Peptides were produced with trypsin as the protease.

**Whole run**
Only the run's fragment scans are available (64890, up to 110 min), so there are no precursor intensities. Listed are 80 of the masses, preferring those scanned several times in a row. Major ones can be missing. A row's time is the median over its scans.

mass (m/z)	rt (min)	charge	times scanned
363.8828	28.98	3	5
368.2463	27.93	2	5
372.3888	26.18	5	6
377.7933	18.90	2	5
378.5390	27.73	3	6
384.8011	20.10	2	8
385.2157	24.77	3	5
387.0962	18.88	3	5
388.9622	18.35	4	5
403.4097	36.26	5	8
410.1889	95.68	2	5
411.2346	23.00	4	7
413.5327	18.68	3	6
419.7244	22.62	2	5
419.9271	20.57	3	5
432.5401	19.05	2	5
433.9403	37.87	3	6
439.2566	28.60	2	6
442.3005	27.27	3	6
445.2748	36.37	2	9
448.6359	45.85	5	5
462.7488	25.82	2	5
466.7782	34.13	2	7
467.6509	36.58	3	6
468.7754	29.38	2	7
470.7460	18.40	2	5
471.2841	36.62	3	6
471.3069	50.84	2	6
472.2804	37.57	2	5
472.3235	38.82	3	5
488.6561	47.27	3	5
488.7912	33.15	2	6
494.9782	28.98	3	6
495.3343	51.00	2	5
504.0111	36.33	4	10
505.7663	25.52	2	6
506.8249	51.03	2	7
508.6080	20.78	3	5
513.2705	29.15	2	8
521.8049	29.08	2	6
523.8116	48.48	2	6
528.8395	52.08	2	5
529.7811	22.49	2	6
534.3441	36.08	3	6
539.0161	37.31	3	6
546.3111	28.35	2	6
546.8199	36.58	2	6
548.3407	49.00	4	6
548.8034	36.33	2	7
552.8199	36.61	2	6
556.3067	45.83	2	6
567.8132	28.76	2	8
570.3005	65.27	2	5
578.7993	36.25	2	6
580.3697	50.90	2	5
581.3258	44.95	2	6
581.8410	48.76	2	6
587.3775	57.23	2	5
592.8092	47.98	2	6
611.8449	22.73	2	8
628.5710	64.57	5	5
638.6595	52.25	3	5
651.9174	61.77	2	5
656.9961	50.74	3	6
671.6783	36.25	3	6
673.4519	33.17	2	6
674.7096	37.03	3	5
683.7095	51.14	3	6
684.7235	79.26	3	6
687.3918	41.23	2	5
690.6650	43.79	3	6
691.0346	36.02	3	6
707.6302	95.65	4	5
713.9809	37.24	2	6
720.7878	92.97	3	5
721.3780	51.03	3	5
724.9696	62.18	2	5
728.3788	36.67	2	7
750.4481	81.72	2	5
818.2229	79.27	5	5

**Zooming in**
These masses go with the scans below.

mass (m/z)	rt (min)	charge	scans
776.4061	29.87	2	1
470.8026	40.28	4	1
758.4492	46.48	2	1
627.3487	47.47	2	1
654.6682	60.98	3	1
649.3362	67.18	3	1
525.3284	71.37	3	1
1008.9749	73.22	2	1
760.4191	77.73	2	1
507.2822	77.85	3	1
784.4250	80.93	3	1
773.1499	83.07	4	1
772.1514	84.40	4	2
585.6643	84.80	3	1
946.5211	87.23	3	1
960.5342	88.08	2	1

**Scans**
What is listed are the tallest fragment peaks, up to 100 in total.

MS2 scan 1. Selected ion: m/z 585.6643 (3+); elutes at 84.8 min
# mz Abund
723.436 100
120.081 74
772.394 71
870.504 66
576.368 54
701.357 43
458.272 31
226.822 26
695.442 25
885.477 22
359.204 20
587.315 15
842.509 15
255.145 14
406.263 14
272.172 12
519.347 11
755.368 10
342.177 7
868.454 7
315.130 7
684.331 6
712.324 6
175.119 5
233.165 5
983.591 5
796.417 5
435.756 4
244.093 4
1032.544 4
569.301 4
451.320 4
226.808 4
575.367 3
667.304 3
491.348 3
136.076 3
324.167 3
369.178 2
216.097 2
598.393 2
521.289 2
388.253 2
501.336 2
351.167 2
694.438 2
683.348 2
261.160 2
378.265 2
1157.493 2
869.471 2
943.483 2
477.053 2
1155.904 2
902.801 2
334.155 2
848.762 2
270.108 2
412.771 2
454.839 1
Peak annotations:
175.119 → y1
272.172 → y2
359.204 → y3
458.272 → y4
587.315 → y5
701.357 → y6
772.394 → y7
885.477 → y8
1032.544 → y9
406.263 → b1
519.347 → b2
576.368 → b3
723.436 → b4
870.504 → b5
983.591 → b6
255.145 → y2-17
342.177 → y3-17
569.301 → y5-18
683.348 → y6-18
684.331 → y6-17
755.368 → y7-17
868.454 → y8-17
501.336 → b2-18
378.265 → a1
491.348 → a2
695.442 → a4
842.509 → a5
216.097 → internal NE-28
233.165 → internal FI-28
244.093 → internal NE
261.160 → internal FI
315.130 → internal ANE
120.081 → imm F
Candidate sequences: {"(tmtpro)-TIGFFIANEVSPR": "99%"}

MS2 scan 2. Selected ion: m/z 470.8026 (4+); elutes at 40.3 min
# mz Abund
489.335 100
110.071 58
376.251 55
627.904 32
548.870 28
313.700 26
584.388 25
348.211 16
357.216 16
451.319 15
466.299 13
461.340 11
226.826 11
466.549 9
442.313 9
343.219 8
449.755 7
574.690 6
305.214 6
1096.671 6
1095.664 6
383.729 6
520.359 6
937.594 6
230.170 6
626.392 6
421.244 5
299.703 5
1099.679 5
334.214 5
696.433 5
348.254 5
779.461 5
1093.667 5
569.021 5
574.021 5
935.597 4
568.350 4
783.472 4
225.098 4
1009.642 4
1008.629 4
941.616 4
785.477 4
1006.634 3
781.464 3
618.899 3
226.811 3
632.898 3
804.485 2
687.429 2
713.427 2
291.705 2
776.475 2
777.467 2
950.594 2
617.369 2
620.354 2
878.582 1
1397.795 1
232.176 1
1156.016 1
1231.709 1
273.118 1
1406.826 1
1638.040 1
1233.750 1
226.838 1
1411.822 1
Peak annotations:
451.319 → y1
442.313 → y2(2+)
520.359 → y4(2+)
548.870 → y5(2+)
584.388 → y6(2+)
627.904 → y7(2+)
696.433 → y8(2+)
376.251 → b1
489.335 → b2
626.392 → b3
313.700 → b3(2+)
713.427 → b4
357.216 → b4(2+)
421.244 → b6(2+)
449.755 → b7(2+)
618.899 → y7-18(2+)
687.429 → y8-18(2+)
348.211 → b4-18(2+)
383.729 → b5-18(2+)
348.254 → a1
461.340 → a2
466.299 → parent-18(4+)
466.549 → parent-17(4+)
225.098 → internal HS
273.118 → internal SAGG
110.071 → imm H
305.214 → whole tag
Candidate sequences: {"(tmtpro)-AIHSAGGVK(tmtpro)K(tmtpro)": "99%"}

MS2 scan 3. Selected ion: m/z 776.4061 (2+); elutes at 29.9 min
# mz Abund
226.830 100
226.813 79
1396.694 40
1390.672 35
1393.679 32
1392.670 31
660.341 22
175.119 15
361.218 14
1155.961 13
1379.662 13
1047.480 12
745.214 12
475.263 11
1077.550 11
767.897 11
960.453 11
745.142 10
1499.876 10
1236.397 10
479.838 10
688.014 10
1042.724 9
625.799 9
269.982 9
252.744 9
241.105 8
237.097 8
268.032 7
Peak annotations:
175.119 → y1
361.218 → y3
475.263 → y4
660.341 → y6
960.453 → y9
1047.480 → y10
1077.550 → b8
767.897 → parent-17(2+)
Candidate sequences: {"(tmtpro)-TVSGQN(deam)ANNSVR": "75%", "(tmtpro)-TVSGQ(deam)NANNSVR": "15%", "(tmtpro)-TVSGQNAN(deam)NSVR": "10%"}
Same sequence; the site is what is uncertain.

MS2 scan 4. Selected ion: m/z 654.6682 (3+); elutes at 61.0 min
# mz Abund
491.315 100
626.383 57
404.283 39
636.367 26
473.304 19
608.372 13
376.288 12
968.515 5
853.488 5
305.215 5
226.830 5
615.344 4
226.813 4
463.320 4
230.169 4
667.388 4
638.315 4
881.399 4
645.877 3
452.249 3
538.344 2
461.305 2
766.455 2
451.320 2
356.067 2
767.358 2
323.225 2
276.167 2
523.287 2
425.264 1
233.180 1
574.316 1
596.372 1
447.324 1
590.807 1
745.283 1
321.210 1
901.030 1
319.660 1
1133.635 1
Peak annotations:
425.264 → y3
538.344 → y4
667.388 → y5
766.455 → y6
853.488 → y7
968.515 → y8
452.249 → b1
523.287 → b2
638.315 → b3
767.358 → b4
881.399 → b5
574.316 → b3-64
305.215 → whole tag
Candidate sequences: {"(tmtpro)-M(ox)ADENLDSVEIHLR": "90%"}

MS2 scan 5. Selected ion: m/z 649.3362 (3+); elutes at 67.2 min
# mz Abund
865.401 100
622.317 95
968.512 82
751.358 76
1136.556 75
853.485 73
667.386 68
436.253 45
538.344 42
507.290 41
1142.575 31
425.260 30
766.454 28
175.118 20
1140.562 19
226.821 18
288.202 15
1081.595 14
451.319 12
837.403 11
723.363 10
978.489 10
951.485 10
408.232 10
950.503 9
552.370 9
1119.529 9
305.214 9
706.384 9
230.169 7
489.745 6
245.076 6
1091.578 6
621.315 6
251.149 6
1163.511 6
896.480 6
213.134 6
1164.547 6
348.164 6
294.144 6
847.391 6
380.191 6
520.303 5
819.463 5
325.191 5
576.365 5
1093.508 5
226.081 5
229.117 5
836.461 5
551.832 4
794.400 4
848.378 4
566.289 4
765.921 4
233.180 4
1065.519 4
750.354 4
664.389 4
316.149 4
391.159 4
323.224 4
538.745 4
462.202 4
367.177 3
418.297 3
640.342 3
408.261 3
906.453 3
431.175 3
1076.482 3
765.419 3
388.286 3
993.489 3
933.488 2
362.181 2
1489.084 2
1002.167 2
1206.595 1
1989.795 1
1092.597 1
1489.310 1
Relative to scan 4, the neutral mass is about 16.00 Da lighter. Recurring here: that scan's y3, y4, y5, y6, y7 and y8. Shifted by that mass: scan 4's b1 to 436.253, b2 to 507.290, b3 to 622.317, b4 to 751.358, b5 to 865.401.
Peak annotations:
175.118 → y1
288.202 → y2
425.260 → y3
213.134 → y3(2+)
538.344 → y4
667.386 → y5
766.454 → y6
853.485 → y7
968.512 → y8
1081.595 → y9
436.253 → b1
507.290 → b2
622.317 → b3
751.358 → b4
865.401 → b5
978.489 → b6
1093.508 → b7
408.232 → y3-17
325.191 → y5-18(2+)
836.461 → y7-17
950.503 → y8-18
951.485 → y8-17
847.391 → b5-18
848.378 → b5-17
1076.482 → b7-17
1163.511 → b8-17
408.261 → a1
723.363 → a4
837.403 → a5
1065.519 → a7
229.117 → internal LD
245.076 → internal DE
251.149 → internal IH
316.149 → internal LDS
362.181 → internal EIH-18
380.191 → internal EIH
431.175 → internal DSVE
305.214 → whole tag
Candidate sequences: {"(tmtpro)-MADENLDSVEIHLR": "99%"}

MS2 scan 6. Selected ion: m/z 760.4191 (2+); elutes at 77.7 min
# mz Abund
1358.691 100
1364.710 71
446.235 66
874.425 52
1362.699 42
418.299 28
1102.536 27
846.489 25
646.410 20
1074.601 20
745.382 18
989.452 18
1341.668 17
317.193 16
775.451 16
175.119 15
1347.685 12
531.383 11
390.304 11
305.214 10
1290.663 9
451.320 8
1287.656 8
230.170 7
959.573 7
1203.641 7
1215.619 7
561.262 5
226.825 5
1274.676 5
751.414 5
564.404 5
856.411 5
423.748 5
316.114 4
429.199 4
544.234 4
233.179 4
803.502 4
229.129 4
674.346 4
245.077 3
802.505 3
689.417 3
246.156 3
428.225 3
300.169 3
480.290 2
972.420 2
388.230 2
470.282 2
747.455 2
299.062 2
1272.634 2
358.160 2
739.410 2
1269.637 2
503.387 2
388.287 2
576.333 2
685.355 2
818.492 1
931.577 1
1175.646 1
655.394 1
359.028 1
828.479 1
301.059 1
Peak annotations:
175.119 → y1
246.156 → y2
317.193 → y3
446.235 → y4
561.262 → y5
674.346 → y6
745.382 → y7
874.425 → y8
989.452 → y9
1102.536 → y10
418.299 → b1
531.383 → b2
646.410 → b3
775.451 → b4
846.489 → b5
959.573 → b6
1074.601 → b7
1203.641 → b8
1274.676 → b9
229.129 → y2-17
300.169 → y3-17
428.225 → y4-18
544.234 → y5-17
856.411 → y8-18
429.199 → y8-17(2+)
972.420 → y9-17
828.479 → b5-18
390.304 → a1
503.387 → a2
747.455 → a4
818.492 → a5
931.577 → a6
1175.646 → a8
751.414 → parent-18(2+)
245.077 → internal DE
316.114 → internal DEA
358.160 → internal IDE
305.214 → whole tag
Candidate sequences: {"(tmtpro)-LIDEAIDEAAR": "99%"}

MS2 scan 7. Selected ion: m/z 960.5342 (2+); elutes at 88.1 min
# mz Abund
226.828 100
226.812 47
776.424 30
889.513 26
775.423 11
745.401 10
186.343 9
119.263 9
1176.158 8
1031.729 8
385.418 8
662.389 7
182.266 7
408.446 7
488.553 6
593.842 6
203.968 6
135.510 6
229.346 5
Peak annotations: none
Candidate sequences: no peptide assigned

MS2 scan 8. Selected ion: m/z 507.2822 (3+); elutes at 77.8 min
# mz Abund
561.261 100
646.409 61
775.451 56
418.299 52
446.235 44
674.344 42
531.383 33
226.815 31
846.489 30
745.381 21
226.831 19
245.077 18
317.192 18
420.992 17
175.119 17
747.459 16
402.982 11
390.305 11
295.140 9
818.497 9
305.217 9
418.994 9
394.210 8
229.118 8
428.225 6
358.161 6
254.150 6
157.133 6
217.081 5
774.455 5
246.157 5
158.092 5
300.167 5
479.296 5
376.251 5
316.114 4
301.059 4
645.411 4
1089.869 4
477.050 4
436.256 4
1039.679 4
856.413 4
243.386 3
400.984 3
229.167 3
The same neutral mass as scan 6, at another charge and at about the same time. Shared peaks include that scan's b5, y1, y2, y3, y4, y5, y6 and y7.
Peak annotations:
175.119 → y1
246.157 → y2
317.192 → y3
446.235 → y4
561.261 → y5
674.344 → y6
745.381 → y7
418.299 → b1
531.383 → b2
646.409 → b3
775.451 → b4
846.489 → b5
158.092 → y1-17
300.167 → y3-17
428.225 → y4-18
856.413 → y8-18
390.305 → a1
747.459 → a4
818.497 → a5
217.081 → internal DE-28
229.118 → internal ID
245.077 → internal DE
316.114 → internal DEA
358.161 → internal IDE
305.217 → whole tag
Candidate sequences: {"(tmtpro)-LIDEAIDEAAR": "99%"}

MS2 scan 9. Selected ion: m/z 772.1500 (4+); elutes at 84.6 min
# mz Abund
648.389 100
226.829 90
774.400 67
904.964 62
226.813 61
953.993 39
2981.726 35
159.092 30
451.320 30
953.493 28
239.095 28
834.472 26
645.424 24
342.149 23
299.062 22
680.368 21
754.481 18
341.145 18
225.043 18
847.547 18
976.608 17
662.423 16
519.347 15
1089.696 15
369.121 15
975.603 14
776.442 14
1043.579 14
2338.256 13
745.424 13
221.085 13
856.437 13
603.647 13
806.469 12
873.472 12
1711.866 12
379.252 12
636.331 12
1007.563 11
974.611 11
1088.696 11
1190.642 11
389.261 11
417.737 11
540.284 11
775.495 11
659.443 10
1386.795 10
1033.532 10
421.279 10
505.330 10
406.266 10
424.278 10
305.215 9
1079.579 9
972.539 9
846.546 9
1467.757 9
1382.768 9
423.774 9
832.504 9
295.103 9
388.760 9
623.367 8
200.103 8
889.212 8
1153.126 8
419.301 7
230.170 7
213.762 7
Peak annotations:
540.284 → y4
774.400 → y6
873.472 → y7
972.539 → y8
1043.579 → y9
1190.642 → y10
1467.757 → y12
1711.866 → y14
856.437 → y14(2+)
904.964 → y15(2+)
603.647 → y15(3+)
953.493 → y16(2+)
406.266 → b1
519.347 → b2
648.389 → b3
834.472 → b4
806.469 → a4
159.092 → imm W
305.215 → whole tag
953.993 → y16(2+) M+1
Candidate sequences: {"(tmtpro)-TLEWATSSPPPFYNFAVVPHVHER": "99%"}

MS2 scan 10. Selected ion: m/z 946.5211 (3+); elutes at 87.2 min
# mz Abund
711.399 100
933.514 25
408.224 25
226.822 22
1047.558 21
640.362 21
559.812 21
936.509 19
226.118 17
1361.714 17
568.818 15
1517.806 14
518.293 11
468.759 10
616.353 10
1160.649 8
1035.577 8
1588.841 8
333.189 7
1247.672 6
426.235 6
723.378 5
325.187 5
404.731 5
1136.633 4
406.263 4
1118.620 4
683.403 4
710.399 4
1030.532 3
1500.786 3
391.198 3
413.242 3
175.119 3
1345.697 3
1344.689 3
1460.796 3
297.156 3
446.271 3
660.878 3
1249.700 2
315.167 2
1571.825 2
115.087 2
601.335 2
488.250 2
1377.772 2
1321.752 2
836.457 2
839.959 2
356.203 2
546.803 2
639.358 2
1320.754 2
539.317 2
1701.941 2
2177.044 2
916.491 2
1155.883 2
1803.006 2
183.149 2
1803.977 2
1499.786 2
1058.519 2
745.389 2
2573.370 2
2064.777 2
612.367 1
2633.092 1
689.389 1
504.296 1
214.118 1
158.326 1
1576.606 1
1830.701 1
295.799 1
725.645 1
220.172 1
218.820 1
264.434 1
Peak annotations:
175.119 → y1
333.189 → y3
446.271 → y4
723.378 → y6
836.457 → y7
933.514 → y8
1047.558 → y9
1160.649 → y10
1247.672 → y11
1361.714 → y12
1460.796 → y13
1517.806 → y14
1588.841 → y15
1701.941 → y16
406.263 → b1
640.362 → b3
711.399 → b4
936.509 → b6
1035.577 → b7
1136.633 → b8
1249.700 → b9
1320.754 → b10
1377.772 → b11
916.491 → y8-17
1030.532 → y9-17
1344.689 → y12-17
1499.786 → y14-18
1500.786 → y14-17
1571.825 → y15-17
1118.620 → b8-18
612.367 → a3
683.403 → a4
214.118 → internal VN
226.118 → internal PQ
297.156 → internal APQ
315.167 → internal NSI
325.187 → internal PQV
391.198 → internal LYN
426.235 → internal PQVT
488.250 → internal NPLY
539.317 → internal PQVTL
601.335 → internal PLYNL
1321.752 → b10 M+1
1345.697 → y12-17 M+1
Candidate sequences: {"(tmtpro)-TYAAPQVTLAGVNSINPLYNLSAR": "99%"}

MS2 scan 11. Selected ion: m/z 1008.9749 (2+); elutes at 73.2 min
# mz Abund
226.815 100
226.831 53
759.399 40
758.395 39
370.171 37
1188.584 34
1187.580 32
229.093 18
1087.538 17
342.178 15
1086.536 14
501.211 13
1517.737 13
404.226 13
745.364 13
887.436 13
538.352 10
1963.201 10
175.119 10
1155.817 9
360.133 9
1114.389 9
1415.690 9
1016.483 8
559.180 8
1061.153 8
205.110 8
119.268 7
Peak annotations:
175.119 → y1
404.226 → y3
758.395 → y6
887.436 → y7
1086.536 → y9
1187.580 → y10
1415.690 → y12
370.171 → b3
501.211 → b4
342.178 → a3
360.133 → internal NNM
1087.538 → y9 M+1
1188.584 → y10 M+1
Candidate sequences: {"(ac)-VNNMTDLTAQEPAWQTR": "99%"}

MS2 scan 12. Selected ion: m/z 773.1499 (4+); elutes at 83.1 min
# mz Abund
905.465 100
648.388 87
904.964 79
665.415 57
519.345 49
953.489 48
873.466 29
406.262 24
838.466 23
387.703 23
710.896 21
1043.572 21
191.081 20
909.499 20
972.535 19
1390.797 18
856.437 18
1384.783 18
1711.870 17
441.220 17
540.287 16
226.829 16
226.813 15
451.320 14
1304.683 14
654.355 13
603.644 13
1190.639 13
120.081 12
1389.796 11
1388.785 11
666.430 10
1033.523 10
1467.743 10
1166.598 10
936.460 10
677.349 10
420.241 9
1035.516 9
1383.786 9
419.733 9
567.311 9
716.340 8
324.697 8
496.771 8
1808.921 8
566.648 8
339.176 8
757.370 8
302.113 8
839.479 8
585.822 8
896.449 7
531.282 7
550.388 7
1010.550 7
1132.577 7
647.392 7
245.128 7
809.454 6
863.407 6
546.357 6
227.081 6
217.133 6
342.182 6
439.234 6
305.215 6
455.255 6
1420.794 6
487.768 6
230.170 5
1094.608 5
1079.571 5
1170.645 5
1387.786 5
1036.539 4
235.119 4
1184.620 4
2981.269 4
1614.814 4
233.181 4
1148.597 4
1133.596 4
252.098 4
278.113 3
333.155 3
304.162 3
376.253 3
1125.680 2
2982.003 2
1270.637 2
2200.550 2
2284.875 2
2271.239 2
Compared with scan 9, this peptide measures about 4.00 Da heavier. Recurring here: that scan's y9, y10, y12, y14, y14(2+), y15(2+), y15(3+) and y16(2+). Shifted by that mass: that scan's b4 to 838.466.
Peak annotations:
304.162 → y2
441.220 → y3
540.287 → y4
677.349 → y5
339.176 → y5(2+)
387.703 → y6(2+)
873.466 → y7
972.535 → y8
1043.572 → y9
1190.639 → y10
1304.683 → y11
1467.743 → y12
1614.814 → y13
1711.870 → y14
856.437 → y14(2+)
1808.921 → y15
904.964 → y15(2+)
603.644 → y15(3+)
953.489 → y16(2+)
406.262 → b1
519.345 → b2
648.388 → b3
838.466 → b4
909.499 → b5
1010.550 → b6
1184.620 → b8
757.370 → y6-17
896.449 → y15-17(2+)
1079.571 → b7-18
1166.598 → b8-18
217.133 → internal PF-28
235.119 → internal PH
245.128 → internal PF
278.113 → internal YN
333.155 → internal NFA
342.182 → internal PPF
439.234 → internal PPPF
716.340 → internal PPPFYN
120.081 → imm F
305.215 → whole tag
905.465 → y15(2+) M+1
Candidate sequences: {"(tmtpro)-TLEW(kyn)ATSSPPPFYNFAVVPHVHER": "90%"}

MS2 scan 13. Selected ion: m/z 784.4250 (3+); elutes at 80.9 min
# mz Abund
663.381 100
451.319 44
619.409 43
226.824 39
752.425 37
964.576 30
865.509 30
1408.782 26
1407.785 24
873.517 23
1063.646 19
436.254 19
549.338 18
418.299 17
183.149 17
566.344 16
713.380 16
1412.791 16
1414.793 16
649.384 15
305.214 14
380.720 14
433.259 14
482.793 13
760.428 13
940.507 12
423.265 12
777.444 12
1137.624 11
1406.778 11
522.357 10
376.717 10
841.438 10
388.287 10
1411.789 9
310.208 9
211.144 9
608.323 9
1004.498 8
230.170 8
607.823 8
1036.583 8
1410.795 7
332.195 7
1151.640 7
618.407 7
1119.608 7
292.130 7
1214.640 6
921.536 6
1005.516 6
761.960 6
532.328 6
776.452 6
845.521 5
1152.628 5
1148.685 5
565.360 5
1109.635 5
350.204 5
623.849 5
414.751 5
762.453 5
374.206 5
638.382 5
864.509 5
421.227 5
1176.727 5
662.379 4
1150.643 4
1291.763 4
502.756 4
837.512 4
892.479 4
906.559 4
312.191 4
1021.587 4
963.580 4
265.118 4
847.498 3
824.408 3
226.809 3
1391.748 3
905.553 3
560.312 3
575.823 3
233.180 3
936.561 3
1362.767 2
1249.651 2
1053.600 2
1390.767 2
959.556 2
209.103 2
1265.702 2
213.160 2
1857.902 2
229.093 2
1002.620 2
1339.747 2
Peak annotations:
451.319 → y1
566.344 → y2
713.380 → y3
841.438 → y4
421.227 → y4(2+)
1004.498 → y5
502.756 → y5(2+)
1214.640 → y7
607.823 → y7(2+)
436.254 → b1
549.338 → b2
663.381 → b3
760.428 → b4
873.517 → b5
1036.583 → b6
1137.624 → b7
649.384 → y3-64
777.444 → y4-64
824.408 → y4-17
940.507 → y5-64
1150.643 → y7-64
575.823 → y7-64(2+)
1119.608 → b7-18
845.521 → a5
1109.635 → a7
312.191 → internal TPI
374.206 → internal PIY
305.214 → whole tag
608.323 → y7(2+) M+1
Candidate sequences: {"(tmtpro)-MINPIYTPIYQM(ox)DK(tmtpro)": "99%"}
Likely co-fragmented peptide: (tmtpro)-LGYNLVVLDSQNNPAK(tmtpro) (3+, m/z 785.12): y2 522.357, y3 619.409, b3 638.382, b4 752.425, y5 847.498, b5 865.509, b6 964.576, b7 1063.646, b8 1176.727, b9 1291.763

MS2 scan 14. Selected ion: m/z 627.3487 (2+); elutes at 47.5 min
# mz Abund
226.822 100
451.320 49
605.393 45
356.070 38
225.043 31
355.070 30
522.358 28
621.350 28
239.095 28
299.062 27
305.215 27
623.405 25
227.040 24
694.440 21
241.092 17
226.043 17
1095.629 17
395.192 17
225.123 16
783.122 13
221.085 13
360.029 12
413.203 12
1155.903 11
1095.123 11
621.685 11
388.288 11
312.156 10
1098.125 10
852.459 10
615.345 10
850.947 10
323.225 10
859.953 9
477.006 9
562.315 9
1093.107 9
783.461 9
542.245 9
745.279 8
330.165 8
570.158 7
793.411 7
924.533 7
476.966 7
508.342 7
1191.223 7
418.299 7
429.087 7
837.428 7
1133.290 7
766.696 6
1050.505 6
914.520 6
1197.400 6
Peak annotations:
451.320 → y1
522.358 → y2
623.405 → y3
694.440 → y4
924.533 → y6
330.165 → b3
605.393 → y3-18
225.123 → b2-18
312.156 → b3-18
413.203 → b4-18
542.245 → b5-18
305.215 → whole tag
Candidate sequences: {"(ac)-SLSTEATAK(tmtpro)": "99%"}

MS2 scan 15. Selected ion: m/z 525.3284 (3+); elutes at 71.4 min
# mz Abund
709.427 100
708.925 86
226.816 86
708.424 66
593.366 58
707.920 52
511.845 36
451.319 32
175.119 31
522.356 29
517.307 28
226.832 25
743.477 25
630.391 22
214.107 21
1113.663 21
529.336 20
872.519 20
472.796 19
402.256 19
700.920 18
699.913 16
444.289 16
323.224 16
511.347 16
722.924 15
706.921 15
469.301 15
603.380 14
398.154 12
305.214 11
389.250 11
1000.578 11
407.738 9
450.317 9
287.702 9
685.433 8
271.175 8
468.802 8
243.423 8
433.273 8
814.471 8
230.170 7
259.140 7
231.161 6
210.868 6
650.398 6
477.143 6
Peak annotations:
175.119 → y1
389.250 → y3
517.307 → y4
630.391 → y5
743.477 → y6
872.519 → y7
1000.578 → y8
1113.663 → y9
231.161 → b1(2+)
287.702 → b2(2+)
472.796 → b5(2+)
529.336 → b6(2+)
593.366 → b7(2+)
259.140 → y2-17
685.433 → b3-17
814.471 → b4-17
407.738 → b4-17(2+)
305.214 → whole tag
Candidate sequences: {"(tmtpro)-RLQELIQLTR": "99%"}

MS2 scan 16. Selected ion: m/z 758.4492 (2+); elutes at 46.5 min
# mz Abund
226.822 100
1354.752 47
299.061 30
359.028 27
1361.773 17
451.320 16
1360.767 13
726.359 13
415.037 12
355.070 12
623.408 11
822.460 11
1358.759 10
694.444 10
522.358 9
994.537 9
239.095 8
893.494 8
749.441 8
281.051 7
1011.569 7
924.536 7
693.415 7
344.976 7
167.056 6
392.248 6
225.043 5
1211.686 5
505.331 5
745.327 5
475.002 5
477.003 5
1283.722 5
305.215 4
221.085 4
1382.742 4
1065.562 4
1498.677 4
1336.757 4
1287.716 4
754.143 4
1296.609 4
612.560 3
Compared with scan 14, this peptide measures about 262.20 Da heavier. The peaks in common include scan 14's y1, y2, y3, y4 and y6.
Peak annotations:
451.320 → y1
522.358 → y2
623.408 → y3
694.444 → y4
924.536 → y6
1011.569 → y7
392.248 → b1
505.331 → b2
693.415 → b4
822.460 → b5
893.494 → b6
994.537 → b7
749.441 → parent-18(2+)
305.215 → whole tag
Candidate sequences: {"(tmtpro)-SLSTEATAK(tmtpro)": "99%"}

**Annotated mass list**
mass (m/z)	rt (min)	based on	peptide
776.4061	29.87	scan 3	(tmtpro)-TVSGQN(deam)ANNSVR (site uncertain)
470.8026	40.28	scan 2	(tmtpro)-AIHSAGGVK(tmtpro)K(tmtpro)
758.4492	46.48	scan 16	(tmtpro)-SLSTEATAK(tmtpro)
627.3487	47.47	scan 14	(ac)-SLSTEATAK(tmtpro)
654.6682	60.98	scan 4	(tmtpro)-M(ox)ADENLDSVEIHLR
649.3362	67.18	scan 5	(tmtpro)-MADENLDSVEIHLR
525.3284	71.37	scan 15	(tmtpro)-RLQELIQLTR
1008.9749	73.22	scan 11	(ac)-VNNMTDLTAQEPAWQTR
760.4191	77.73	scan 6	(tmtpro)-LIDEAIDEAAR
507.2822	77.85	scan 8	(tmtpro)-LIDEAIDEAAR
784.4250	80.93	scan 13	(tmtpro)-MINPIYTPIYQM(ox)DK(tmtpro)
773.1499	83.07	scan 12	(tmtpro)-TLEW(kyn)ATSSPPPFYNFAVVPHVHER
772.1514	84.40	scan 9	(tmtpro)-TLEWATSSPPPFYNFAVVPHVHER
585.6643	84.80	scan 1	(tmtpro)-TIGFFIANEVSPR
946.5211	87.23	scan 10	(tmtpro)-TYAAPQVTLAGVNSINPLYNLSAR
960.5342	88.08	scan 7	unknown